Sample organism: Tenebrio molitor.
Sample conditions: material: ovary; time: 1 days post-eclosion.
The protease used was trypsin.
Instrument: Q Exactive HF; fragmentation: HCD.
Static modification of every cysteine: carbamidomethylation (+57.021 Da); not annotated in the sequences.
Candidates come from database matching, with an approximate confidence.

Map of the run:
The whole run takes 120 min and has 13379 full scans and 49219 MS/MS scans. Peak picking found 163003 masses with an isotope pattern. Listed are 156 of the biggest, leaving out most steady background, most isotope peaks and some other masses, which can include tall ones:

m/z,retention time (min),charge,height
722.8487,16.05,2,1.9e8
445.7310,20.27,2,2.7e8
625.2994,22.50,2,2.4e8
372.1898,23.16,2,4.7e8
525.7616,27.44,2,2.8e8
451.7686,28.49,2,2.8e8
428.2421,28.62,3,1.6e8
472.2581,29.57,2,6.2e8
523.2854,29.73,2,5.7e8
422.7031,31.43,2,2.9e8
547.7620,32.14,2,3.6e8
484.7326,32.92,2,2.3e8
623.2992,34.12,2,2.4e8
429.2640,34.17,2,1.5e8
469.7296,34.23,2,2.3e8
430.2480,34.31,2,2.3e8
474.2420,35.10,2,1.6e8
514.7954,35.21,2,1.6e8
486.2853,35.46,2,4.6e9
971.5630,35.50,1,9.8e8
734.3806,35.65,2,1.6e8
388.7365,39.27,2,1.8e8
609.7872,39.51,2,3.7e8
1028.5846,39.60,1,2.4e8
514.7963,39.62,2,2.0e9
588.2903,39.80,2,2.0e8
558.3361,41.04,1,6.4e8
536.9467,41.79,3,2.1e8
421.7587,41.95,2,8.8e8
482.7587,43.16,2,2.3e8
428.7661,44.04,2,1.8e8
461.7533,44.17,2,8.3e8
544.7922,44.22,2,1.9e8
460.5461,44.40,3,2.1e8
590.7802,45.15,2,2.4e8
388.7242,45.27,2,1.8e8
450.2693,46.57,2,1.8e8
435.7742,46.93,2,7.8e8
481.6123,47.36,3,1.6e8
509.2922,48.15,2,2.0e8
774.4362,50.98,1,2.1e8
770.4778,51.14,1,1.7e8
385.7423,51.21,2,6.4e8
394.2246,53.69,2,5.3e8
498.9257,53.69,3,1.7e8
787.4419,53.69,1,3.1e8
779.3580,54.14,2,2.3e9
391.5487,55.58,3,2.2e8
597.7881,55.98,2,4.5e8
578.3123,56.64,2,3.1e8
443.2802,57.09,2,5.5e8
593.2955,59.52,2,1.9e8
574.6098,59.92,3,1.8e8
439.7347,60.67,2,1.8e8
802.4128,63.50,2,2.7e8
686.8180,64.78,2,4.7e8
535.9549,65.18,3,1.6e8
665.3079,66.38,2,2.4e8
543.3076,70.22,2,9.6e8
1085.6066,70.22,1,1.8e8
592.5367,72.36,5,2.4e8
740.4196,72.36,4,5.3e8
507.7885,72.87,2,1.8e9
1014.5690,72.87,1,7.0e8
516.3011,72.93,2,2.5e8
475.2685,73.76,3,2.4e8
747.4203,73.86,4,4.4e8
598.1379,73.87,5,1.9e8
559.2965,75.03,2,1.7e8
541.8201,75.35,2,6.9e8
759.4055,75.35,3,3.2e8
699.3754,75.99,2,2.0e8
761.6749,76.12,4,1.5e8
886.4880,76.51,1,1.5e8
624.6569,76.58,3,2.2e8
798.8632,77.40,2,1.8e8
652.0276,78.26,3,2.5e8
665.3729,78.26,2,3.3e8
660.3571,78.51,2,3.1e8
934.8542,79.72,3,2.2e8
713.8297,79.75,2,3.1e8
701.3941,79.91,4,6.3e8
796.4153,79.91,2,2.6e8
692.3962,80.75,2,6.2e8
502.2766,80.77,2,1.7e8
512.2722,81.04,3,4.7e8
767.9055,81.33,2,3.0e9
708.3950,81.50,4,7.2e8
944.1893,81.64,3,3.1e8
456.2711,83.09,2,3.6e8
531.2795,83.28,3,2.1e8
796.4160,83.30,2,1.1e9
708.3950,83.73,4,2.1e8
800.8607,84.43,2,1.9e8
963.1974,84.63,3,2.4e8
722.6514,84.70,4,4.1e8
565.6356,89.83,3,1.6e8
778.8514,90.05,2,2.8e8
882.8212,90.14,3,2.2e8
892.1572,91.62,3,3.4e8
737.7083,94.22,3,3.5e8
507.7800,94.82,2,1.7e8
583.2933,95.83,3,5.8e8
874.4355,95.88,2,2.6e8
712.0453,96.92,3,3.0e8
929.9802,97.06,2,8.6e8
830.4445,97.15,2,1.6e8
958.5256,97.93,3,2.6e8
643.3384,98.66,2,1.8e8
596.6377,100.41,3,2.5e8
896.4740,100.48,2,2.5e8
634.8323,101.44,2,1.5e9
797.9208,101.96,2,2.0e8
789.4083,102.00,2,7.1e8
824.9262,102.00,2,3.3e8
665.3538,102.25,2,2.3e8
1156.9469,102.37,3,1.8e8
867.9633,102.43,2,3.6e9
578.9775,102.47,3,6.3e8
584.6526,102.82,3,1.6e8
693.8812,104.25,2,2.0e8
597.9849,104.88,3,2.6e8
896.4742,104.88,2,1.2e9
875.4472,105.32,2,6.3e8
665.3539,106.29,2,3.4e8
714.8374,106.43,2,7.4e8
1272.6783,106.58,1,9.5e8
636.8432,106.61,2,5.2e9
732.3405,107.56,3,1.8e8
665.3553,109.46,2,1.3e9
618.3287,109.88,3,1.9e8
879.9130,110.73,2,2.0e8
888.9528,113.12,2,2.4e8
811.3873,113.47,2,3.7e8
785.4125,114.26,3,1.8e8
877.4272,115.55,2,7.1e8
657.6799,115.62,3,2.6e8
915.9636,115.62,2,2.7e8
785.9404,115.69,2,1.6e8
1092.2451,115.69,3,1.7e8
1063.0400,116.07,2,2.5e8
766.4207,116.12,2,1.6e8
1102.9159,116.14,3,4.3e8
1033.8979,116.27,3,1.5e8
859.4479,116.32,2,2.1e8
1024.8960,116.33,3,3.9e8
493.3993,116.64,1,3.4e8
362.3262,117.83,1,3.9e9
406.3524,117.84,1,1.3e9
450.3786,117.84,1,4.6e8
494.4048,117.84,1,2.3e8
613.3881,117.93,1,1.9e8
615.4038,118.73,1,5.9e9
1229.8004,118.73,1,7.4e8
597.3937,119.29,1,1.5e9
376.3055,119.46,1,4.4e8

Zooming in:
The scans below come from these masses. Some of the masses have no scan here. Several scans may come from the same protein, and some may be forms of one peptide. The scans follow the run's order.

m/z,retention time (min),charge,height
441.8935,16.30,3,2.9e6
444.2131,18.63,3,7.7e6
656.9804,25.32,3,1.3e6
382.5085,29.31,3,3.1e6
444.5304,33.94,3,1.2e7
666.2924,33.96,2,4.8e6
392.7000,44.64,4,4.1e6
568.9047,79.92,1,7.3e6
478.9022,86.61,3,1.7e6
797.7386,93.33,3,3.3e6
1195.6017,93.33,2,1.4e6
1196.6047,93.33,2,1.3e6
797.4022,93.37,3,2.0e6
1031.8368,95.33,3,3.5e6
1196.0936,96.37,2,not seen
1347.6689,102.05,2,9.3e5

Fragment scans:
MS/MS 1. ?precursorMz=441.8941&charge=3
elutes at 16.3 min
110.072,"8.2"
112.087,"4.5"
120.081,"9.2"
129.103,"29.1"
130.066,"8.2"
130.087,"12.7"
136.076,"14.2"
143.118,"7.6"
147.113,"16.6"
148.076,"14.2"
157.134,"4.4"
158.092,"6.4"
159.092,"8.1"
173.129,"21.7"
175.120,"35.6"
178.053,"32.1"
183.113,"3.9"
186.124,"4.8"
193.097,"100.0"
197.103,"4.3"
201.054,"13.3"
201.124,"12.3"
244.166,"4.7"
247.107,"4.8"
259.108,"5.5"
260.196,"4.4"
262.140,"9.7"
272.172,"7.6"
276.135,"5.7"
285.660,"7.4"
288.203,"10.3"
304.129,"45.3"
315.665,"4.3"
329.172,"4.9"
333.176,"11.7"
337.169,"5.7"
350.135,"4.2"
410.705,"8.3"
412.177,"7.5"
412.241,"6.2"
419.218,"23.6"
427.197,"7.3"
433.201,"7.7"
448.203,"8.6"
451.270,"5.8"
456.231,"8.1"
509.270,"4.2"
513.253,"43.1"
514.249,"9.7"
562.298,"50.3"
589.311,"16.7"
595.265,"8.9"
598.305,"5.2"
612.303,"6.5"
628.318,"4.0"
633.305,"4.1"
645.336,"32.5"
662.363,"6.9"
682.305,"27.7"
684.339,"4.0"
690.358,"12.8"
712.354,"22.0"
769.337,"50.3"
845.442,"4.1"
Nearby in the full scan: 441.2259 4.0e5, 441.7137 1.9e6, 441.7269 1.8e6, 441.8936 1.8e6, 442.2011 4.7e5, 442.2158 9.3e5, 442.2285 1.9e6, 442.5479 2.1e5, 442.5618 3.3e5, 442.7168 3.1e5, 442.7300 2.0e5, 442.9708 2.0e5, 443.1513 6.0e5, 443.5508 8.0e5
Rank 1: GRPTWNVGGSHR 0.90
Assigned peaks:
110.072,"8.2" (H immonium)
112.087,"4.5" (R-NH3 immonium)
120.081,"9.2" (none)
129.103,"29.1" (none)
130.066,"8.2" (none)
130.087,"12.7" (none)
136.076,"14.2" (none)
143.118,"7.6" (none)
147.113,"16.6" (none)
148.076,"14.2" (none)
157.134,"4.4" (none)
158.092,"6.4" (y1-NH3)
159.092,"8.1" (W immonium)
173.129,"21.7" (none)
175.120,"35.6" (y1)
178.053,"32.1" (none)
183.113,"3.9" (none)
186.124,"4.8" (none)
193.097,"100.0" (none)
197.103,"4.3" (b2-NH3)
201.054,"13.3" (none)
201.124,"12.3" (none)
244.166,"4.7" (none)
247.107,"4.8" (none)
259.108,"5.5" (none)
260.196,"4.4" (none)
262.140,"9.7" (none)
272.172,"7.6" (none)
276.135,"5.7" (none)
285.660,"7.4" (none)
288.203,"10.3" (none)
304.129,"45.3" (none)
315.665,"4.3" (none)
329.172,"4.9" (none)
333.176,"11.7" (none)
337.169,"5.7" (none)
350.135,"4.2" (none)
410.705,"8.3" (none)
412.177,"7.5" (none)
412.241,"6.2" (none)
419.218,"23.6" (none)
427.197,"7.3" (none)
433.201,"7.7" (none)
448.203,"8.6" (none)
451.270,"5.8" (none)
456.231,"8.1" (y4)
509.270,"4.2" (none)
513.253,"43.1" (y5)
514.249,"9.7" (none)
562.298,"50.3" (none)
589.311,"16.7" (none)
595.265,"8.9" (none)
598.305,"5.2" (b5)
612.303,"6.5" (none)
628.318,"4.0" (none)
633.305,"4.1" (none)
645.336,"32.5" (none)
662.363,"6.9" (none)
682.305,"27.7" (none)
684.339,"4.0" (none)
690.358,"12.8" (none)
712.354,"22.0" (b6)
769.337,"50.3" (none)
845.442,"4.1" (none)
Likely co-fragmented peptide: ISSFDADK, 2+, precursor 441.71. Ions: y1 147.11, b2 201.12, y2 262.14, y3 333.18, y4 448.20, y6 682.31, y7 769.34

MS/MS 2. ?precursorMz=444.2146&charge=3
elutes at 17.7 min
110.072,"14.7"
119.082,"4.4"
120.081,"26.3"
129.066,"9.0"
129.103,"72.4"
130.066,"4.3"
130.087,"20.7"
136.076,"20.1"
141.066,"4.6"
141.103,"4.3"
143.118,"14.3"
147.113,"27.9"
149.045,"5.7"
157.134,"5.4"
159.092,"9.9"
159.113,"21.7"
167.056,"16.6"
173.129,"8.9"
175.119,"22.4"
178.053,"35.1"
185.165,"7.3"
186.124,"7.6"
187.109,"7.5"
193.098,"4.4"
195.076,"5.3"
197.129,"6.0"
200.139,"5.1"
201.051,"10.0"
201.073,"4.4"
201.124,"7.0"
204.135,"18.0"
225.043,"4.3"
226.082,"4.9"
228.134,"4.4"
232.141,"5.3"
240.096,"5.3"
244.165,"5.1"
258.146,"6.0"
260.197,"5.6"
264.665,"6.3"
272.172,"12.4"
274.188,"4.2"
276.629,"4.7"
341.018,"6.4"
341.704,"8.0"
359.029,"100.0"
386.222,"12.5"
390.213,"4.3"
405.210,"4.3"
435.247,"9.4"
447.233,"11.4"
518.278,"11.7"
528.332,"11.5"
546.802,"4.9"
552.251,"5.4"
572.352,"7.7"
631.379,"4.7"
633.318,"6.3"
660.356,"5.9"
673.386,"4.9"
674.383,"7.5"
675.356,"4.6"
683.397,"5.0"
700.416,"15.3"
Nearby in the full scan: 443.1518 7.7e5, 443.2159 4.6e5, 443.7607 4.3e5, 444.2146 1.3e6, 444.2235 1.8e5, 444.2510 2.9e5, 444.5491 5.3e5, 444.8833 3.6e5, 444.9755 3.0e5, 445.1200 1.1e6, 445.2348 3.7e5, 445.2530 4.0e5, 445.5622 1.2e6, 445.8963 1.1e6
Rank 1: GKNHDFNAGWGK 0.98
Assigned peaks:
110.072,"14.7" (H immonium)
119.082,"4.4" (none)
120.081,"26.3" (F immonium)
129.066,"9.0" (none)
129.103,"72.4" (y1-H2O)
130.066,"4.3" (none)
130.087,"20.7" (y1-NH3)
136.076,"20.1" (none)
141.066,"4.6" (none)
141.103,"4.3" (none)
143.118,"14.3" (none)
147.113,"27.9" (y1)
149.045,"5.7" (none)
157.134,"5.4" (none)
159.092,"9.9" (W immonium)
159.113,"21.7" (none)
167.056,"16.6" (none)
173.129,"8.9" (none)
175.119,"22.4" (none)
178.053,"35.1" (none)
185.165,"7.3" (none)
186.124,"7.6" (b2)
187.109,"7.5" (y2-NH3)
193.098,"4.4" (none)
195.076,"5.3" (none)
197.129,"6.0" (none)
200.139,"5.1" (none)
201.051,"10.0" (none)
201.073,"4.4" (none)
201.124,"7.0" (none)
204.135,"18.0" (y2)
225.043,"4.3" (none)
226.082,"4.9" (none)
228.134,"4.4" (none)
232.141,"5.3" (none)
240.096,"5.3" (none)
244.165,"5.1" (none)
258.146,"6.0" (none)
260.197,"5.6" (none)
264.665,"6.3" (none)
272.172,"12.4" (a3)
274.188,"4.2" (none)
276.629,"4.7" (b5(2+))
341.018,"6.4" (none)
341.704,"8.0" (none)
359.029,"100.0" (none)
386.222,"12.5" (none)
390.213,"4.3" (y3)
405.210,"4.3" (none)
435.247,"9.4" (none)
447.233,"11.4" (y4)
518.278,"11.7" (y5)
528.332,"11.5" (none)
546.802,"4.9" (none)
552.251,"5.4" (b5)
572.352,"7.7" (none)
631.379,"4.7" (none)
633.318,"6.3" (none)
660.356,"5.9" (none)
673.386,"4.9" (none)
674.383,"7.5" (none)
675.356,"4.6" (none)
683.397,"5.0" (none)
700.416,"15.3" (none)

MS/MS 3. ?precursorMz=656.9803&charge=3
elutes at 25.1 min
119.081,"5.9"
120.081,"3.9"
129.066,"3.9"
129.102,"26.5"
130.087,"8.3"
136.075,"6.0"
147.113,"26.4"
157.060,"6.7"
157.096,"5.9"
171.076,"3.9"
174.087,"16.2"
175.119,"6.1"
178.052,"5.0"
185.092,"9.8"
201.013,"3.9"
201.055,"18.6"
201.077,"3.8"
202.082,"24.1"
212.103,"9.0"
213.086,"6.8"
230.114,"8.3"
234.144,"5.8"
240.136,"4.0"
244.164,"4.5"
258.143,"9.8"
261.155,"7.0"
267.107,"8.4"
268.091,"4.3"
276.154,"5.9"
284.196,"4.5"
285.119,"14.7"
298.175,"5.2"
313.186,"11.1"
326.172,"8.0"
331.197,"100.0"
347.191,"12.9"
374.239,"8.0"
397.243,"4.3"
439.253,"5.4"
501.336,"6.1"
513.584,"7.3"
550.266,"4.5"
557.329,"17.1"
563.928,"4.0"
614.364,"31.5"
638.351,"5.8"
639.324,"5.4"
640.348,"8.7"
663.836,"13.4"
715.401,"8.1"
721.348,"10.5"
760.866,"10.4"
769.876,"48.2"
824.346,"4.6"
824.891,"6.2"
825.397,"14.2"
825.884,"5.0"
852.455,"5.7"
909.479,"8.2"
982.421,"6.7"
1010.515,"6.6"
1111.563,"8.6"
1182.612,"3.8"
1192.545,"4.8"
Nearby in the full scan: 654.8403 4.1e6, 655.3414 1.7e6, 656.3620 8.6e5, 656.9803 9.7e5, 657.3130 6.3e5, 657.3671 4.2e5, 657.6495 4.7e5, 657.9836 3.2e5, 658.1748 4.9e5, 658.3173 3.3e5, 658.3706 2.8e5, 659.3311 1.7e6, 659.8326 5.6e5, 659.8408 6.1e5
Rank 1: NSTQPDGSATTGHGTPIAEK 0.75
Assigned peaks:
119.081,"5.9" (none)
120.081,"3.9" (none)
129.066,"3.9" (none)
129.102,"26.5" (y1-H2O)
130.087,"8.3" (y1-NH3)
136.075,"6.0" (none)
147.113,"26.4" (y1)
157.060,"6.7" (none)
157.096,"5.9" (none)
171.076,"3.9" (none)
174.087,"16.2" (a2)
175.119,"6.1" (none)
178.052,"5.0" (none)
185.092,"9.8" (internal PD-CO)
201.013,"3.9" (none)
201.055,"18.6" (none)
201.077,"3.8" (none)
202.082,"24.1" (b2)
212.103,"9.0" (internal TQ-H2O)
213.086,"6.8" (internal PD)
230.114,"8.3" (internal TQ)
234.144,"5.8" (none)
240.136,"4.0" (none)
244.164,"4.5" (none)
258.143,"9.8" (y2-H2O)
261.155,"7.0" (none)
267.107,"8.4" (none)
268.091,"4.3" (none)
276.154,"5.9" (y2)
284.196,"4.5" (none)
285.119,"14.7" (b3-H2O)
298.175,"5.2" (none)
313.186,"11.1" (none)
326.172,"8.0" (none)
331.197,"100.0" (none)
347.191,"12.9" (y3)
374.239,"8.0" (none)
397.243,"4.3" (none)
439.253,"5.4" (none)
501.336,"6.1" (none)
513.584,"7.3" (none)
550.266,"4.5" (none)
557.329,"17.1" (y5)
563.928,"4.0" (none)
614.364,"31.5" (none)
638.351,"5.8" (none)
639.324,"5.4" (none)
640.348,"8.7" (none)
663.836,"13.4" (y14(2+))
715.401,"8.1" (y7)
721.348,"10.5" (y15(2+))
760.866,"10.4" (y16-H2O(2+))
769.876,"48.2" (y16(2+))
824.346,"4.6" (none)
824.891,"6.2" (none)
825.397,"14.2" (y17-NH3(2+))
825.884,"5.0" (none)
852.455,"5.7" (y8)
909.479,"8.2" (y9)
982.421,"6.7" (none)
1010.515,"6.6" (none)
1111.563,"8.6" (y11)
1182.612,"3.8" (y12)
1192.545,"4.8" (none)

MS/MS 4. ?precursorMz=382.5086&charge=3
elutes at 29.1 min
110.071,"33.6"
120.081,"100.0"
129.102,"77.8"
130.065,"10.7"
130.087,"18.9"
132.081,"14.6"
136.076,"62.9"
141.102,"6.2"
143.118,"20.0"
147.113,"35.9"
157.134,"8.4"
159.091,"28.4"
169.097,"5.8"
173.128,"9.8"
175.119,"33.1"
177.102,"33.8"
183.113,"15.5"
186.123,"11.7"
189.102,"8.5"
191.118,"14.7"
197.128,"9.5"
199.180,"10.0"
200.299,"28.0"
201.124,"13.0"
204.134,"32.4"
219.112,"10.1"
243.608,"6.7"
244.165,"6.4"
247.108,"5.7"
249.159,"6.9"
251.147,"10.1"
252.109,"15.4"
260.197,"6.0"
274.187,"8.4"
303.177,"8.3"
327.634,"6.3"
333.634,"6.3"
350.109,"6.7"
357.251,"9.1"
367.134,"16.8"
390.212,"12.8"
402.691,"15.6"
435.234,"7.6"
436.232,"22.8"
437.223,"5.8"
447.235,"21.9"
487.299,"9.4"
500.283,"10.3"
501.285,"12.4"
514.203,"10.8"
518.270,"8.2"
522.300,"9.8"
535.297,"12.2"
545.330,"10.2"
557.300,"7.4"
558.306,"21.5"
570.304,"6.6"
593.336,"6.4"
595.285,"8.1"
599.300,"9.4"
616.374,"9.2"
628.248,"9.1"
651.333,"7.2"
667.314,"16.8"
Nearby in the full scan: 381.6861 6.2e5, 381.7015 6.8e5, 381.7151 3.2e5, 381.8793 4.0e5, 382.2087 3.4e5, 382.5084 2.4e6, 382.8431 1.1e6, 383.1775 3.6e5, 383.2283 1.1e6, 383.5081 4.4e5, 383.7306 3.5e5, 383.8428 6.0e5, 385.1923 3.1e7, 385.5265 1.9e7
Relative to scan 2, this peptide measures about 185.12 Da lighter. Shared peaks include that scan's y1, y2, y3, y4 and y5. Moved by the same mass: scan 2's b5 to 367.13 (b3 here).
Rank 1: NHDFNAGWGK 0.99
Assigned peaks:
110.071,"33.6" (H immonium)
120.081,"100.0" (F immonium)
129.102,"77.8" (y1-H2O)
130.065,"10.7" (none)
130.087,"18.9" (y1-NH3)
132.081,"14.6" (none)
136.076,"62.9" (none)
141.102,"6.2" (none)
143.118,"20.0" (none)
147.113,"35.9" (y1)
157.134,"8.4" (none)
159.091,"28.4" (W immonium)
169.097,"5.8" (none)
173.128,"9.8" (none)
175.119,"33.1" (none)
177.102,"33.8" (none)
183.113,"15.5" (none)
186.123,"11.7" (y2-H2O)
189.102,"8.5" (none)
191.118,"14.7" (none)
197.128,"9.5" (none)
199.180,"10.0" (none)
200.299,"28.0" (none)
201.124,"13.0" (none)
204.134,"32.4" (y2)
219.112,"10.1" (none)
243.608,"6.7" (none)
244.165,"6.4" (none)
247.108,"5.7" (none)
249.159,"6.9" (none)
251.147,"10.1" (none)
252.109,"15.4" (b2)
260.197,"6.0" (none)
274.187,"8.4" (none)
303.177,"8.3" (none)
327.634,"6.3" (none)
333.634,"6.3" (none)
350.109,"6.7" (b3-NH3)
357.251,"9.1" (none)
367.134,"16.8" (b3)
390.212,"12.8" (y3)
402.691,"15.6" (none)
435.234,"7.6" (none)
436.232,"22.8" (none)
437.223,"5.8" (none)
447.235,"21.9" (y4)
487.299,"9.4" (none)
500.283,"10.3" (none)
501.285,"12.4" (none)
514.203,"10.8" (b4)
518.270,"8.2" (y5)
522.300,"9.8" (none)
535.297,"12.2" (none)
545.330,"10.2" (none)
557.300,"7.4" (none)
558.306,"21.5" (none)
570.304,"6.6" (none)
593.336,"6.4" (none)
595.285,"8.1" (none)
599.300,"9.4" (none)
616.374,"9.2" (none)
628.248,"9.1" (b5)
651.333,"7.2" (none)
667.314,"16.8" (none)

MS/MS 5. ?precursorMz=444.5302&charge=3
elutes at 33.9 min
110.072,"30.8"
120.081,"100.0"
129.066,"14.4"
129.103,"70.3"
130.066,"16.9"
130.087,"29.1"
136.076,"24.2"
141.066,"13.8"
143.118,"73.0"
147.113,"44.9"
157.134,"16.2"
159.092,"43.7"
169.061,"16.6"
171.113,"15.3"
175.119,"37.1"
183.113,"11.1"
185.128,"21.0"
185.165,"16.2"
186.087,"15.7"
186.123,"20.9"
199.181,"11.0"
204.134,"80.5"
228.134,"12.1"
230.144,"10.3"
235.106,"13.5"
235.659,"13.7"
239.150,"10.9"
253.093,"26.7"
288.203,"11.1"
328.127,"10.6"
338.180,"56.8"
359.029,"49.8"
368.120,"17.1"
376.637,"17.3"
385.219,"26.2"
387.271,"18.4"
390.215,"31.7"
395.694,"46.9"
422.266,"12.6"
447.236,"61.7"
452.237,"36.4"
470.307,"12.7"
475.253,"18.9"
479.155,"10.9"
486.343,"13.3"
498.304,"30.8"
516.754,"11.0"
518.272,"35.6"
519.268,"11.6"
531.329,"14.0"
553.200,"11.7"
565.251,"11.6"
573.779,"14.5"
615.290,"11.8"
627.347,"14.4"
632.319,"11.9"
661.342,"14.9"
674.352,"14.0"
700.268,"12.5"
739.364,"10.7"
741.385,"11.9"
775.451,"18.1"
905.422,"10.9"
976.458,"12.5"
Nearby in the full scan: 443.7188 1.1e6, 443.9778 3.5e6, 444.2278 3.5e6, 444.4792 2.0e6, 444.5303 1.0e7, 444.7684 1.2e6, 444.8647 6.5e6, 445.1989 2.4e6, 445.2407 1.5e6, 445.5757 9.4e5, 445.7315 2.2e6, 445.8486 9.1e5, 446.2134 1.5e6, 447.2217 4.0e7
Rank 1: GQDHDFNAGWGK 0.99
Assigned peaks:
110.072,"30.8" (H immonium)
120.081,"100.0" (F immonium)
129.066,"14.4" (none)
129.103,"70.3" (y1-H2O)
130.066,"16.9" (none)
130.087,"29.1" (y1-NH3)
136.076,"24.2" (none)
141.066,"13.8" (none)
143.118,"73.0" (none)
147.113,"44.9" (y1)
157.134,"16.2" (none)
159.092,"43.7" (W immonium)
169.061,"16.6" (b2-NH3)
171.113,"15.3" (none)
175.119,"37.1" (none)
183.113,"11.1" (none)
185.128,"21.0" (none)
185.165,"16.2" (none)
186.087,"15.7" (b2)
186.123,"20.9" (y2-H2O)
199.181,"11.0" (none)
204.134,"80.5" (y2)
228.134,"12.1" (none)
230.144,"10.3" (none)
235.106,"13.5" (none)
235.659,"13.7" (none)
239.150,"10.9" (none)
253.093,"26.7" (none)
288.203,"11.1" (none)
328.127,"10.6" (none)
338.180,"56.8" (none)
359.029,"49.8" (none)
368.120,"17.1" (internal DHD)
376.637,"17.3" (none)
385.219,"26.2" (none)
387.271,"18.4" (none)
390.215,"31.7" (y3)
395.694,"46.9" (none)
422.266,"12.6" (none)
447.236,"61.7" (y4)
452.237,"36.4" (none)
470.307,"12.7" (none)
475.253,"18.9" (none)
479.155,"10.9" (none)
486.343,"13.3" (none)
498.304,"30.8" (none)
516.754,"11.0" (none)
518.272,"35.6" (y5)
519.268,"11.6" (none)
531.329,"14.0" (none)
553.200,"11.7" (b5)
565.251,"11.6" (none)
573.779,"14.5" (none)
615.290,"11.8" (y6-NH3)
627.347,"14.4" (none)
632.319,"11.9" (y6)
661.342,"14.9" (none)
674.352,"14.0" (none)
700.268,"12.5" (b6)
739.364,"10.7" (none)
741.385,"11.9" (none)
775.451,"18.1" (none)
905.422,"10.9" (none)
976.458,"12.5" (none)

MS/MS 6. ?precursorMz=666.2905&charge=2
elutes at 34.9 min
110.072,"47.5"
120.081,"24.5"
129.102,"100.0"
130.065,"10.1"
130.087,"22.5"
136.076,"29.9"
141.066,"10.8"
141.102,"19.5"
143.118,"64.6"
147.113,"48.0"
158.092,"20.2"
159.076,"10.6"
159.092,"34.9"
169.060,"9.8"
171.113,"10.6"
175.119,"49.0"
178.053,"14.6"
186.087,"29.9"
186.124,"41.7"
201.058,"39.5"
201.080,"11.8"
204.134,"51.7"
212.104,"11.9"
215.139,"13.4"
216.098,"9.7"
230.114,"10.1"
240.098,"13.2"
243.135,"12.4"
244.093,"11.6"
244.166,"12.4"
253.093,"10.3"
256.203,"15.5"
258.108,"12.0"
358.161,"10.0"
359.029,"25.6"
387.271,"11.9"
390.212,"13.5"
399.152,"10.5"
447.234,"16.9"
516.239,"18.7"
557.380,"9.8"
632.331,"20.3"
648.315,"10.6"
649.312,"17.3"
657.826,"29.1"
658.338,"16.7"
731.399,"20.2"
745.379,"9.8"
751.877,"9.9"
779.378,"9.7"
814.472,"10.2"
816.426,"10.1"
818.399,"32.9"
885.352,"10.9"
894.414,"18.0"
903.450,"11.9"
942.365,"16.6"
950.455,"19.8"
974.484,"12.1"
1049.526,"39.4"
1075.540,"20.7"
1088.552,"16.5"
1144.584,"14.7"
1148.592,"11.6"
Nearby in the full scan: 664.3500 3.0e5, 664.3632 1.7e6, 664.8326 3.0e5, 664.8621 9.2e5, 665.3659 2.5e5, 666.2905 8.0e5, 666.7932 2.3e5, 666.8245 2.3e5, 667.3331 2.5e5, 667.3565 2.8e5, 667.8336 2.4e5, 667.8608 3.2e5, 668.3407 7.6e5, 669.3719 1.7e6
Same neutral mass as scan 5, at another charge. Recurring here: that scan's b2, y1, y2, y3 and y4.
Rank 1: GQDHDFNAGWGK 0.99
Assigned peaks:
110.072,"47.5" (H immonium)
120.081,"24.5" (F immonium)
129.102,"100.0" (y1-H2O)
130.065,"10.1" (none)
130.087,"22.5" (y1-NH3)
136.076,"29.9" (none)
141.066,"10.8" (none)
141.102,"19.5" (none)
143.118,"64.6" (none)
147.113,"48.0" (y1)
158.092,"20.2" (a2)
159.076,"10.6" (none)
159.092,"34.9" (W immonium)
169.060,"9.8" (b2-NH3)
171.113,"10.6" (none)
175.119,"49.0" (none)
178.053,"14.6" (none)
186.087,"29.9" (b2)
186.124,"41.7" (y2-H2O)
201.058,"39.5" (none)
201.080,"11.8" (none)
204.134,"51.7" (y2)
212.104,"11.9" (none)
215.139,"13.4" (none)
216.098,"9.7" (none)
230.114,"10.1" (none)
240.098,"13.2" (none)
243.135,"12.4" (none)
244.093,"11.6" (none)
244.166,"12.4" (none)
253.093,"10.3" (none)
256.203,"15.5" (none)
258.108,"12.0" (none)
358.161,"10.0" (none)
359.029,"25.6" (none)
387.271,"11.9" (none)
390.212,"13.5" (y3)
399.152,"10.5" (b7-NH3(2+))
447.234,"16.9" (y4)
516.239,"18.7" (y9(2+))
557.380,"9.8" (none)
632.331,"20.3" (none)
648.315,"10.6" (none)
649.312,"17.3" (none)
657.826,"29.1" (none)
658.338,"16.7" (none)
731.399,"20.2" (none)
745.379,"9.8" (none)
751.877,"9.9" (none)
779.378,"9.7" (y7)
814.472,"10.2" (none)
816.426,"10.1" (none)
818.399,"32.9" (none)
885.352,"10.9" (b8)
894.414,"18.0" (y8)
903.450,"11.9" (none)
942.365,"16.6" (b9)
950.455,"19.8" (none)
974.484,"12.1" (none)
1049.526,"39.4" (none)
1075.540,"20.7" (none)
1088.552,"16.5" (none)
1144.584,"14.7" (none)
1148.592,"11.6" (none)

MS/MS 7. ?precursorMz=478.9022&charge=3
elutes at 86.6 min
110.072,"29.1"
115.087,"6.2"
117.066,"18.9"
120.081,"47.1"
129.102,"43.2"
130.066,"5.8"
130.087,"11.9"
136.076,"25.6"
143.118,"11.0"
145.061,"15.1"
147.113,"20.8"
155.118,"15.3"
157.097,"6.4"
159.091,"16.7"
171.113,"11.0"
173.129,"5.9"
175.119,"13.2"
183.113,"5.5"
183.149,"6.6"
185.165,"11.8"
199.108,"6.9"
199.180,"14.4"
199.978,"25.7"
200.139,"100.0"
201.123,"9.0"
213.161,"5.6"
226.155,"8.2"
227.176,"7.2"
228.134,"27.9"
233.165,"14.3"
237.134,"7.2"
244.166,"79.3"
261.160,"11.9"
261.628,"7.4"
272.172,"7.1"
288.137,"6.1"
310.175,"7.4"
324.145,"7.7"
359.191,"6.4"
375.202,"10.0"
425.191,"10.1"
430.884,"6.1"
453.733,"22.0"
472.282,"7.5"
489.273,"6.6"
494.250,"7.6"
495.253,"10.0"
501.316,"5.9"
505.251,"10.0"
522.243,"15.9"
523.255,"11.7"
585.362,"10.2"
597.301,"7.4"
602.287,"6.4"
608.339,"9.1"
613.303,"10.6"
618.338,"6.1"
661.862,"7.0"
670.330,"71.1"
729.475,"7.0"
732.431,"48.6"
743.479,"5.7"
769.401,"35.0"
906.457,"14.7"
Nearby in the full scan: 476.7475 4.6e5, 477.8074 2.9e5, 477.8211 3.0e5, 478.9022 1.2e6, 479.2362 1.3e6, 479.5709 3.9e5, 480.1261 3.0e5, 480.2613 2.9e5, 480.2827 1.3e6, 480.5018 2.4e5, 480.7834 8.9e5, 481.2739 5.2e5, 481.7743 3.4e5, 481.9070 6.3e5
Rank 1: GSPTWHVGGSFRF 0.99
Assigned peaks:
110.072,"29.1" (H immonium)
115.087,"6.2" (none)
117.066,"18.9" (a2)
120.081,"47.1" (F immonium)
129.102,"43.2" (none)
130.066,"5.8" (none)
130.087,"11.9" (none)
136.076,"25.6" (none)
143.118,"11.0" (none)
145.061,"15.1" (b2)
147.113,"20.8" (none)
155.118,"15.3" (none)
157.097,"6.4" (none)
159.091,"16.7" (W immonium)
171.113,"11.0" (none)
173.129,"5.9" (none)
175.119,"13.2" (none)
183.113,"5.5" (none)
183.149,"6.6" (none)
185.165,"11.8" (none)
199.108,"6.9" (none)
199.180,"14.4" (none)
199.978,"25.7" (none)
200.139,"100.0" (none)
201.123,"9.0" (none)
213.161,"5.6" (none)
226.155,"8.2" (none)
227.176,"7.2" (none)
228.134,"27.9" (none)
233.165,"14.3" (none)
237.134,"7.2" (none)
244.166,"79.3" (none)
261.160,"11.9" (none)
261.628,"7.4" (none)
272.172,"7.1" (none)
288.137,"6.1" (none)
310.175,"7.4" (none)
324.145,"7.7" (none)
359.191,"6.4" (none)
375.202,"10.0" (none)
425.191,"10.1" (internal TWH)
430.884,"6.1" (y11(3+))
453.733,"22.0" (y8(2+))
472.282,"7.5" (none)
489.273,"6.6" (none)
494.250,"7.6" (none)
495.253,"10.0" (none)
501.316,"5.9" (none)
505.251,"10.0" (none)
522.243,"15.9" (internal PTWH)
523.255,"11.7" (none)
585.362,"10.2" (none)
597.301,"7.4" (y10(2+))
602.287,"6.4" (none)
608.339,"9.1" (none)
613.303,"10.6" (y5)
618.338,"6.1" (none)
661.862,"7.0" (none)
670.330,"71.1" (y6)
729.475,"7.0" (none)
732.431,"48.6" (none)
743.479,"5.7" (none)
769.401,"35.0" (y7)
906.457,"14.7" (y8)

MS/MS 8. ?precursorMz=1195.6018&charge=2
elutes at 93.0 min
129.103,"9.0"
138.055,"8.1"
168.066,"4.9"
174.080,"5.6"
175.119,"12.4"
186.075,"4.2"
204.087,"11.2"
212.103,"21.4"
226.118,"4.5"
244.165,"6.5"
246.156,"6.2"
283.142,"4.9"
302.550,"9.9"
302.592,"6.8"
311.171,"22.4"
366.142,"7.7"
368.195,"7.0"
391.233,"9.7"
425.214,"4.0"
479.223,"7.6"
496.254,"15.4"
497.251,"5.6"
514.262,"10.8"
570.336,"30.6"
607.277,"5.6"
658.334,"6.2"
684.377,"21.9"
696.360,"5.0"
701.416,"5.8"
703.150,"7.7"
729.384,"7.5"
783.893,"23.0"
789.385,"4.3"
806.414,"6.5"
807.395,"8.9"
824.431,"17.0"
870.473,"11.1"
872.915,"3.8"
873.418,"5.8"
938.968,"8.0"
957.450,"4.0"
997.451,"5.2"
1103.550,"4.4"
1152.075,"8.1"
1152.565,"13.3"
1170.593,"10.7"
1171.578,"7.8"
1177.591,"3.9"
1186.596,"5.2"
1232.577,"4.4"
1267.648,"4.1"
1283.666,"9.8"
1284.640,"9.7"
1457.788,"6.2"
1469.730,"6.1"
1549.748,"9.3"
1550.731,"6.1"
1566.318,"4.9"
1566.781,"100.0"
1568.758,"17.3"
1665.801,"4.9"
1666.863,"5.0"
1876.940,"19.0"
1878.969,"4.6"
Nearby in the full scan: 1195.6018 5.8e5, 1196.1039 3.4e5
Rank 1: SLQGGAPNVPGQNGGWSVNPNIAR 0.90
Assigned peaks:
129.103,"9.0" (none)
138.055,"8.1" (none)
168.066,"4.9" (none)
174.080,"5.6" (none)
175.119,"12.4" (y1)
186.075,"4.2" (none)
204.087,"11.2" (none)
212.103,"21.4" (internal PN)
226.118,"4.5" (internal GAP)
244.165,"6.5" (none)
246.156,"6.2" (y2)
283.142,"4.9" (internal APN)
302.550,"9.9" (none)
302.592,"6.8" (none)
311.171,"22.4" (b3-H2O)
366.142,"7.7" (none)
368.195,"7.0" (b4-H2O)
391.233,"9.7" (none)
425.214,"4.0" (b5-H2O)
479.223,"7.6" (none)
496.254,"15.4" (b6-H2O)
497.251,"5.6" (none)
514.262,"10.8" (b6)
570.336,"30.6" (y5)
607.277,"5.6" (none)
658.334,"6.2" (none)
684.377,"21.9" (y6)
696.360,"5.0" (none)
701.416,"5.8" (none)
703.150,"7.7" (none)
729.384,"7.5" (none)
783.893,"23.0" (y15(2+))
789.385,"4.3" (none)
806.414,"6.5" (b9-H2O)
807.395,"8.9" (b9-NH3)
824.431,"17.0" (b9)
870.473,"11.1" (y8)
872.915,"3.8" (none)
873.418,"5.8" (none)
938.968,"8.0" (y18(2+))
957.450,"4.0" (none)
997.451,"5.2" (none)
1103.550,"4.4" (none)
1152.075,"8.1" (y23(2+))
1152.565,"13.3" (none)
1170.593,"10.7" (y11)
1171.578,"7.8" (none)
1177.591,"3.9" (none)
1186.596,"5.2" (precursor-H2O(2+))
1232.577,"4.4" (none)
1267.648,"4.1" (none)
1283.666,"9.8" (none)
1284.640,"9.7" (y12)
1457.788,"6.2" (none)
1469.730,"6.1" (y14)
1549.748,"9.3" (y15-NH3)
1550.731,"6.1" (none)
1566.318,"4.9" (none)
1566.781,"100.0" (y15)
1568.758,"17.3" (none)
1665.801,"4.9" (none)
1666.863,"5.0" (none)
1876.940,"19.0" (y18)
1878.969,"4.6" (none)

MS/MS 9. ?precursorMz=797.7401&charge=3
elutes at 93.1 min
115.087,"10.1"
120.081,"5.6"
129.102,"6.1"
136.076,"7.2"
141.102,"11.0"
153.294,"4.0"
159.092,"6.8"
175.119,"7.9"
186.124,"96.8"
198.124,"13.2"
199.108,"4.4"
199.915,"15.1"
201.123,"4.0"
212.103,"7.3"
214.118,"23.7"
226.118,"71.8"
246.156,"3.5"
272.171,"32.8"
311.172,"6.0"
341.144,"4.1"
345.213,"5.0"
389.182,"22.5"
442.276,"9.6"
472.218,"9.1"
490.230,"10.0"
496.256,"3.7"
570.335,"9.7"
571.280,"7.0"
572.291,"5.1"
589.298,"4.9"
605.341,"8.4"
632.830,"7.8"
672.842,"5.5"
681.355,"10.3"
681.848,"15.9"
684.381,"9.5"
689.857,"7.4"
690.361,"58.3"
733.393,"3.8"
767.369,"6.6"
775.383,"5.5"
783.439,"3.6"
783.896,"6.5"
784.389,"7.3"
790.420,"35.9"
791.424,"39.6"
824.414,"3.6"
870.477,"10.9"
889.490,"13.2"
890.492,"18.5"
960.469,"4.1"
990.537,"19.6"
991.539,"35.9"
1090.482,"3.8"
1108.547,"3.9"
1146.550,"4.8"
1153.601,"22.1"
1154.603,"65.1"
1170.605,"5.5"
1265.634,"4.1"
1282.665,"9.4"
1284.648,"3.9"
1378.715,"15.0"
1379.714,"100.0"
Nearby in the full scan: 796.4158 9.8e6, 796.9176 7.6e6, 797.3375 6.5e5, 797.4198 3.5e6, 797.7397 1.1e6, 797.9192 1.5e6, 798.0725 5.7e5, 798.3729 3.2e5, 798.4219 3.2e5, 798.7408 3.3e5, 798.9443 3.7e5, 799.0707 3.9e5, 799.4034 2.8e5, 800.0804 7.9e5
Rank 1: SLQGGAPNVPGQNGGWSVNPNIAR at M+1 0.90
Assigned peaks:
115.087,"10.1" (none)
120.081,"5.6" (none)
129.102,"6.1" (none)
136.076,"7.2" (none)
141.102,"11.0" (none)
153.294,"4.0" (none)
159.092,"6.8" (W immonium)
175.119,"7.9" (y1)
186.124,"96.8" (none)
198.124,"13.2" (none)
199.108,"4.4" (none)
199.915,"15.1" (none)
201.123,"4.0" (b2)
212.103,"7.3" (none)
214.118,"23.7" (none)
226.118,"71.8" (none)
246.156,"3.5" (y2)
272.171,"32.8" (none)
311.172,"6.0" (b3-H2O)
341.144,"4.1" (none)
345.213,"5.0" (none)
389.182,"22.5" (none)
442.276,"9.6" (none)
472.218,"9.1" (none)
490.230,"10.0" (none)
496.256,"3.7" (b6-H2O)
570.335,"9.7" (y5)
571.280,"7.0" (none)
572.291,"5.1" (none)
589.298,"4.9" (none)
605.341,"8.4" (none)
632.830,"7.8" (none)
672.842,"5.5" (none)
681.355,"10.3" (none)
681.848,"15.9" (none)
684.381,"9.5" (y6)
689.857,"7.4" (none)
690.361,"58.3" (none)
733.393,"3.8" (none)
767.369,"6.6" (none)
775.383,"5.5" (y15-NH3(2+))
783.439,"3.6" (y7)
783.896,"6.5" (y15(2+))
784.389,"7.3" (none)
790.420,"35.9" (none)
791.424,"39.6" (none)
824.414,"3.6" (b9)
870.477,"10.9" (y8)
889.490,"13.2" (none)
890.492,"18.5" (none)
960.469,"4.1" (none)
990.537,"19.6" (none)
991.539,"35.9" (none)
1090.482,"3.8" (none)
1108.547,"3.9" (none)
1146.550,"4.8" (none)
1153.601,"22.1" (none)
1154.603,"65.1" (none)
1170.605,"5.5" (y11)
1265.634,"4.1" (none)
1282.665,"9.4" (none)
1284.648,"3.9" (y12)
1378.715,"15.0" (none)
1379.714,"100.0" (none)

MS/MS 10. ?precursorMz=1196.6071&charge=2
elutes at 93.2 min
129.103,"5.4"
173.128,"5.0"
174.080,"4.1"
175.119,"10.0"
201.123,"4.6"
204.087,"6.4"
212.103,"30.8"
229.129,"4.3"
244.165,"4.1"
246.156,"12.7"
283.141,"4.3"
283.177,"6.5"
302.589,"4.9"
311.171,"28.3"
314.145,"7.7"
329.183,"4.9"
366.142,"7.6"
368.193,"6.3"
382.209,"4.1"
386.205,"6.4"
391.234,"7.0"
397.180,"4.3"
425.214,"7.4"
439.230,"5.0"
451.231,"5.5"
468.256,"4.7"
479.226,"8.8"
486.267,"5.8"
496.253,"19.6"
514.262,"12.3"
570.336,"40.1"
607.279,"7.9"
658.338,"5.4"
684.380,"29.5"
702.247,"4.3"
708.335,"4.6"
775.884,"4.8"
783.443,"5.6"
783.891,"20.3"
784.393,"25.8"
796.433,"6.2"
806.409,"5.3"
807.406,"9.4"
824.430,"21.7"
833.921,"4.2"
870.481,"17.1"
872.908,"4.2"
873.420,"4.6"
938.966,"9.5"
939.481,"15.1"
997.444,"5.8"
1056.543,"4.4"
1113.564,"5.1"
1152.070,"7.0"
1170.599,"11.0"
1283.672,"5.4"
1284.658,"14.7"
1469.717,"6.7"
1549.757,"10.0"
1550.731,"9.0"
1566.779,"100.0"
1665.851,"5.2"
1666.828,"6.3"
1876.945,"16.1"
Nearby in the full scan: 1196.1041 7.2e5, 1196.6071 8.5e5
Rank 1: SLQGGAPNVPGQNGGWSVNPNIAR at M+2 0.99
Assigned peaks:
129.103,"5.4" (none)
173.128,"5.0" (a2)
174.080,"4.1" (none)
175.119,"10.0" (y1)
201.123,"4.6" (b2)
204.087,"6.4" (none)
212.103,"30.8" (internal PN)
229.129,"4.3" (y2-NH3)
244.165,"4.1" (none)
246.156,"12.7" (y2)
283.141,"4.3" (internal APN)
283.177,"6.5" (none)
302.589,"4.9" (none)
311.171,"28.3" (b3-H2O)
314.145,"7.7" (internal QGGA)
329.183,"4.9" (b3)
366.142,"7.6" (none)
368.193,"6.3" (b4-H2O)
382.209,"4.1" (internal APNV)
386.205,"6.4" (b4)
391.234,"7.0" (none)
397.180,"4.3" (none)
425.214,"7.4" (b5-H2O)
439.230,"5.0" (internal NPNI)
451.231,"5.5" (none)
468.256,"4.7" (none)
479.226,"8.8" (none)
486.267,"5.8" (a6)
496.253,"19.6" (b6-H2O)
514.262,"12.3" (b6)
570.336,"40.1" (y5)
607.279,"7.9" (none)
658.338,"5.4" (none)
684.380,"29.5" (y6)
702.247,"4.3" (none)
708.335,"4.6" (b8-NH3)
775.884,"4.8" (none)
783.443,"5.6" (y7)
783.891,"20.3" (y15(2+))
784.393,"25.8" (y15(2+)+i)
796.433,"6.2" (a9)
806.409,"5.3" (b9-H2O)
807.406,"9.4" (b9-NH3)
824.430,"21.7" (b9)
833.921,"4.2" (none)
870.481,"17.1" (y8)
872.908,"4.2" (none)
873.420,"4.6" (none)
938.966,"9.5" (y18(2+))
939.481,"15.1" (none)
997.444,"5.8" (none)
1056.543,"4.4" (y9)
1113.564,"5.1" (y10)
1152.070,"7.0" (y23(2+))
1170.599,"11.0" (y11)
1283.672,"5.4" (none)
1284.658,"14.7" (y12)
1469.717,"6.7" (y14)
1549.757,"10.0" (y15-NH3)
1550.731,"9.0" (none)
1566.779,"100.0" (y15)
1665.851,"5.2" (y16)
1666.828,"6.3" (none)
1876.945,"16.1" (y18)

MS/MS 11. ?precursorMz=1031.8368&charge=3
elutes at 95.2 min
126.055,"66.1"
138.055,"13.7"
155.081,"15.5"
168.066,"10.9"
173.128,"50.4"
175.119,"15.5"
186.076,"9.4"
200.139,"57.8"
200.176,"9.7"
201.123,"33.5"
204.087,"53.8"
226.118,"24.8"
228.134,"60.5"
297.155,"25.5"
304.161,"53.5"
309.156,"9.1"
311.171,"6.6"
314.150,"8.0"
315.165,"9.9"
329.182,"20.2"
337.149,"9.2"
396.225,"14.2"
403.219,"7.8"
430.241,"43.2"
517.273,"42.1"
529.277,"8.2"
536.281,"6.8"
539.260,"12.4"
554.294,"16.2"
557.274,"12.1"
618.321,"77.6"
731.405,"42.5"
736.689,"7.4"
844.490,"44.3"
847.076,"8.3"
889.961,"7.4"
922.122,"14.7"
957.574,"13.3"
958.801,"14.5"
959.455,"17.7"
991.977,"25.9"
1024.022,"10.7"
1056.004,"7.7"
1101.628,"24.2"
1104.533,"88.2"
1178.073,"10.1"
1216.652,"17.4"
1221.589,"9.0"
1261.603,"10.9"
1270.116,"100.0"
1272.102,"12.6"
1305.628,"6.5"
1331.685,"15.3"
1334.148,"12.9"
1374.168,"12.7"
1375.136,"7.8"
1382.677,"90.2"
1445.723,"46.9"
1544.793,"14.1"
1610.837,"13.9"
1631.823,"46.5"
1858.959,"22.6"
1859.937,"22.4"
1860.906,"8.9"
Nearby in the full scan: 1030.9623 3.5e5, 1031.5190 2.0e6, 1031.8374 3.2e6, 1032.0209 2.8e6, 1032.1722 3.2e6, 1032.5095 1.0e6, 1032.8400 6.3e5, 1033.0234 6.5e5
Rank 1: SLQPGAPSFPGAPQQNGGWSVNPSVGRDER at M+1 0.90
Assigned peaks:
126.055,"66.1" (none)
138.055,"13.7" (none)
155.081,"15.5" (none)
168.066,"10.9" (none)
173.128,"50.4" (a2)
175.119,"15.5" (y1)
186.076,"9.4" (none)
200.139,"57.8" (none)
200.176,"9.7" (none)
201.123,"33.5" (b2)
204.087,"53.8" (none)
226.118,"24.8" (internal PGA)
228.134,"60.5" (none)
297.155,"25.5" (internal APQ)
304.161,"53.5" (y2)
309.156,"9.1" (none)
311.171,"6.6" (b3-H2O)
314.150,"8.0" (none)
315.165,"9.9" (none)
329.182,"20.2" (b3)
337.149,"9.2" (none)
396.225,"14.2" (internal LQPG)
403.219,"7.8" (none)
430.241,"43.2" (none)
517.273,"42.1" (none)
529.277,"8.2" (none)
536.281,"6.8" (b6-H2O)
539.260,"12.4" (none)
554.294,"16.2" (b6)
557.274,"12.1" (y4-H2O)
618.321,"77.6" (none)
731.405,"42.5" (none)
736.689,"7.4" (none)
844.490,"44.3" (none)
847.076,"8.3" (none)
889.961,"7.4" (none)
922.122,"14.7" (none)
957.574,"13.3" (none)
958.801,"14.5" (none)
959.455,"17.7" (none)
991.977,"25.9" (y18(2+))
1024.022,"10.7" (none)
1056.004,"7.7" (y20(2+))
1101.628,"24.2" (none)
1104.533,"88.2" (y21(2+))
1178.073,"10.1" (y22(2+))
1216.652,"17.4" (none)
1221.589,"9.0" (y23(2+))
1261.603,"10.9" (y24-NH3(2+))
1270.116,"100.0" (y24(2+))
1272.102,"12.6" (none)
1305.628,"6.5" (y25(2+))
1331.685,"15.3" (none)
1334.148,"12.9" (y26(2+))
1374.168,"12.7" (y27-NH3(2+))
1375.136,"7.8" (none)
1382.677,"90.2" (y27(2+))
1445.723,"46.9" (b15-H2O)
1544.793,"14.1" (none)
1610.837,"13.9" (none)
1631.823,"46.5" (none)
1858.959,"22.6" (none)
1859.937,"22.4" (none)
1860.906,"8.9" (none)

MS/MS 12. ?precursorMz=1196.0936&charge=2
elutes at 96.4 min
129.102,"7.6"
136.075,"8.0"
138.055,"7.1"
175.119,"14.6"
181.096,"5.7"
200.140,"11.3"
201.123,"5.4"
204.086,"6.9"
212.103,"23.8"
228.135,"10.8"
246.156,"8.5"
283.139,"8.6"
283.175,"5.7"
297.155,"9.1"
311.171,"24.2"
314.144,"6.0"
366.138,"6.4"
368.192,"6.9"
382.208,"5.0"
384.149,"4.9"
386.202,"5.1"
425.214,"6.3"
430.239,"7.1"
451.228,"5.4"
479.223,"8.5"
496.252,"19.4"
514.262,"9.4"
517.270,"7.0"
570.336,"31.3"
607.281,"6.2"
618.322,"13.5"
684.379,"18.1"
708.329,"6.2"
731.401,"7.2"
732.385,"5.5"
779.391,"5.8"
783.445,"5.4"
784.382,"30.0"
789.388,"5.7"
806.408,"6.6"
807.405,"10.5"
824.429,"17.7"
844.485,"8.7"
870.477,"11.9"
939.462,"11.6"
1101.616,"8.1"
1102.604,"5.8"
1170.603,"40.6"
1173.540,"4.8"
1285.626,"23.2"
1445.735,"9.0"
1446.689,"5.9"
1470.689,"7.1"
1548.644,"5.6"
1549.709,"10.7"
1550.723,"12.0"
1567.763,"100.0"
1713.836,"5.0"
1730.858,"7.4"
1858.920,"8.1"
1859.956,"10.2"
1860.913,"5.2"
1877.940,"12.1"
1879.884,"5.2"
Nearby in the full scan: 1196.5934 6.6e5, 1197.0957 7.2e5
Relative to scan 8, this peptide measures about 0.98 Da heavier. Recurring here: that scan's b6, b9, y1, y2, y5, y6, y8 and y11. Shifted by that mass, divided by the ion's charge: that scan's y12 to 1285.63, y14 to 1470.69, y15 to 1567.76, y15(2+) to 784.38, y18 to 1877.94.
Rank 1: SLQGGAPNVPGQN[+0.9840]GGWSVNPNIAR 0.99
Assigned peaks:
129.102,"7.6" (none)
136.075,"8.0" (none)
138.055,"7.1" (none)
175.119,"14.6" (y1)
181.096,"5.7" (none)
200.140,"11.3" (internal NI-CO)
201.123,"5.4" (b2)
204.086,"6.9" (none)
212.103,"23.8" (internal PN)
228.135,"10.8" (internal NI)
246.156,"8.5" (y2)
283.139,"8.6" (internal APN)
283.175,"5.7" (none)
297.155,"9.1" (none)
311.171,"24.2" (b3-H2O)
314.144,"6.0" (internal QGGA)
366.138,"6.4" (none)
368.192,"6.9" (b4-H2O)
382.208,"5.0" (internal APNV)
384.149,"4.9" (none)
386.202,"5.1" (b4)
425.214,"6.3" (b5-H2O)
430.239,"7.1" (none)
451.228,"5.4" (none)
479.223,"8.5" (none)
496.252,"19.4" (b6-H2O)
514.262,"9.4" (b6)
517.270,"7.0" (none)
570.336,"31.3" (y5)
607.281,"6.2" (none)
618.322,"13.5" (none)
684.379,"18.1" (y6)
708.329,"6.2" (b8-NH3)
731.401,"7.2" (none)
732.385,"5.5" (none)
779.391,"5.8" (none)
783.445,"5.4" (y7)
784.382,"30.0" (y15(2+))
789.388,"5.7" (none)
806.408,"6.6" (b9-H2O)
807.405,"10.5" (b9-NH3)
824.429,"17.7" (b9)
844.485,"8.7" (none)
870.477,"11.9" (y8)
939.462,"11.6" (y18(2+))
1101.616,"8.1" (none)
1102.604,"5.8" (none)
1170.603,"40.6" (y11)
1173.540,"4.8" (none)
1285.626,"23.2" (y12)
1445.735,"9.0" (none)
1446.689,"5.9" (none)
1470.689,"7.1" (y14)
1548.644,"5.6" (none)
1549.709,"10.7" (none)
1550.723,"12.0" (y15-NH3)
1567.763,"100.0" (y15)
1713.836,"5.0" (none)
1730.858,"7.4" (none)
1858.920,"8.1" (none)
1859.956,"10.2" (none)
1860.913,"5.2" (y18-NH3)
1877.940,"12.1" (y18)
1879.884,"5.2" (none)

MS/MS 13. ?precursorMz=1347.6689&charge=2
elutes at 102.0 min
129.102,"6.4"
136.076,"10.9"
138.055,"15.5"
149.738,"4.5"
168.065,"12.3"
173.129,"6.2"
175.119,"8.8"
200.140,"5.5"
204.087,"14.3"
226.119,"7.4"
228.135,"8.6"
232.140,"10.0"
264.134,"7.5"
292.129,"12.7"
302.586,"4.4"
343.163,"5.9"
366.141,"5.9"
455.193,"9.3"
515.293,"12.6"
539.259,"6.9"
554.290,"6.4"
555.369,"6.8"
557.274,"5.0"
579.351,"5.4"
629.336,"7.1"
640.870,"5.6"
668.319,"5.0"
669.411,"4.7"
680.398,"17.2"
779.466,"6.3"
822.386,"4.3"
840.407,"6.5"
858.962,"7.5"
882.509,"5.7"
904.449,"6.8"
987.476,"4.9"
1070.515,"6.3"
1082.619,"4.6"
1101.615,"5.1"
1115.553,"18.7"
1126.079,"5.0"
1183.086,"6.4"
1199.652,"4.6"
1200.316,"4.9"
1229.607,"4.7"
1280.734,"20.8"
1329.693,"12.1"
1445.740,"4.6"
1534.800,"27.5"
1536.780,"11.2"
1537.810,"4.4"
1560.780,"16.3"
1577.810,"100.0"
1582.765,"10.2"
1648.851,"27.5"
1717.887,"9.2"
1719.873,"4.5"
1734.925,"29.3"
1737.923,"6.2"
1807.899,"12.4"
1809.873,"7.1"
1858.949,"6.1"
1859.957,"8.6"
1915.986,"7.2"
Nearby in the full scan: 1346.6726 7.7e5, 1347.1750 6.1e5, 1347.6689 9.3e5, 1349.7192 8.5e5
Rank 1: SLQPGAPSFPGAPQQNGGWSVNPSVGR at M+2 0.90
Assigned peaks:
129.102,"6.4" (none)
136.076,"10.9" (none)
138.055,"15.5" (none)
149.738,"4.5" (none)
168.065,"12.3" (none)
173.129,"6.2" (a2)
175.119,"8.8" (y1)
200.140,"5.5" (none)
204.087,"14.3" (none)
226.119,"7.4" (none)
228.135,"8.6" (none)
232.140,"10.0" (y2)
264.134,"7.5" (none)
292.129,"12.7" (none)
302.586,"4.4" (none)
343.163,"5.9" (none)
366.141,"5.9" (none)
455.193,"9.3" (none)
515.293,"12.6" (y5)
539.259,"6.9" (none)
554.290,"6.4" (b6)
555.369,"6.8" (none)
557.274,"5.0" (none)
579.351,"5.4" (none)
629.336,"7.1" (y6)
640.870,"5.6" (none)
668.319,"5.0" (none)
669.411,"4.7" (none)
680.398,"17.2" (none)
779.466,"6.3" (none)
822.386,"4.3" (none)
840.407,"6.5" (none)
858.962,"7.5" (none)
882.509,"5.7" (none)
904.449,"6.8" (y18(2+))
987.476,"4.9" (none)
1070.515,"6.3" (none)
1082.619,"4.6" (none)
1101.615,"5.1" (none)
1115.553,"18.7" (y11)
1126.079,"5.0" (none)
1183.086,"6.4" (none)
1199.652,"4.6" (none)
1200.316,"4.9" (none)
1229.607,"4.7" (y12)
1280.734,"20.8" (none)
1329.693,"12.1" (none)
1445.740,"4.6" (b15-H2O)
1534.800,"27.5" (none)
1536.780,"11.2" (none)
1537.810,"4.4" (none)
1560.780,"16.3" (none)
1577.810,"100.0" (none)
1582.765,"10.2" (y15)
1648.851,"27.5" (none)
1717.887,"9.2" (none)
1719.873,"4.5" (none)
1734.925,"29.3" (none)
1737.923,"6.2" (none)
1807.899,"12.4" (y18)
1809.873,"7.1" (none)
1858.949,"6.1" (none)
1859.957,"8.6" (none)
1915.986,"7.2" (none)

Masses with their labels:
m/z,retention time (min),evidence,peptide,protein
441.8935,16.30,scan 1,GRPTWNVGGSHR,O-acyltransferase WSD1 C-terminal domain-containing protein (A0A8J6HHB3)
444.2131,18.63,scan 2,GKNHDFNAGWGK,O-acyltransferase WSD1 C-terminal domain-containing protein (A0A8J6HHB3)
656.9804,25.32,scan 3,NSTQPDGSATTGHGTPIAEK (uncertain),-
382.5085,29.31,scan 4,NHDFNAGWGK,O-acyltransferase WSD1 C-terminal domain-containing protein (A0A8J6HHB3)
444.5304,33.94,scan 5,GQDHDFNAGWGK,O-acyltransferase WSD1 C-terminal domain-containing protein (A0A8J6HHB3)
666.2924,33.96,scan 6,GQDHDFNAGWGK,O-acyltransferase WSD1 C-terminal domain-containing protein (A0A8J6HHB3)
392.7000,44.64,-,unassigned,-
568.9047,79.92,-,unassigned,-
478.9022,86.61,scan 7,GSPTWHVGGSFRF,a variant or close relative of O-acyltransferase WSD1 C-terminal domain-containing protein (A0A8J6HHB3)
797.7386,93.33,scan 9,SLQGGAPNVPGQNGGWSVNPNIAR at M+1,O-acyltransferase WSD1 C-terminal domain-containing protein (A0A8J6HHB3)
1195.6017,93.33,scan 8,SLQGGAPNVPGQNGGWSVNPNIAR,O-acyltransferase WSD1 C-terminal domain-containing protein (A0A8J6HHB3)
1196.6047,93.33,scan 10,SLQGGAPNVPGQNGGWSVNPNIAR at M+2,O-acyltransferase WSD1 C-terminal domain-containing protein (A0A8J6HHB3)
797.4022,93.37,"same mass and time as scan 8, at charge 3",SLQGGAPNVPGQNGGWSVNPNIAR,O-acyltransferase WSD1 C-terminal domain-containing protein (A0A8J6HHB3)
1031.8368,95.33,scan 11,SLQPGAPSFPGAPQQNGGWSVNPSVGRDER at M+1,O-acyltransferase WSD1 C-terminal domain-containing protein (A0A8J6HHB3)
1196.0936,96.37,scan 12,SLQGGAPNVPGQN[+0.9840]GGWSVNPNIAR,O-acyltransferase WSD1 C-terminal domain-containing protein (A0A8J6HHB3)
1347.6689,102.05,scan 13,SLQPGAPSFPGAPQQNGGWSVNPSVGR at M+2,O-acyltransferase WSD1 C-terminal domain-containing protein (A0A8J6HHB3)

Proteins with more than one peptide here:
- Scans 1, 2, 4, 5, 6, 7, 8, 9, 10, 11, 12 and 13: 8 peptides of O-acyltransferase WSD1 C-terminal domain-containing protein (GEV33_008083, A0A8J6HHB3) or of its close relatives.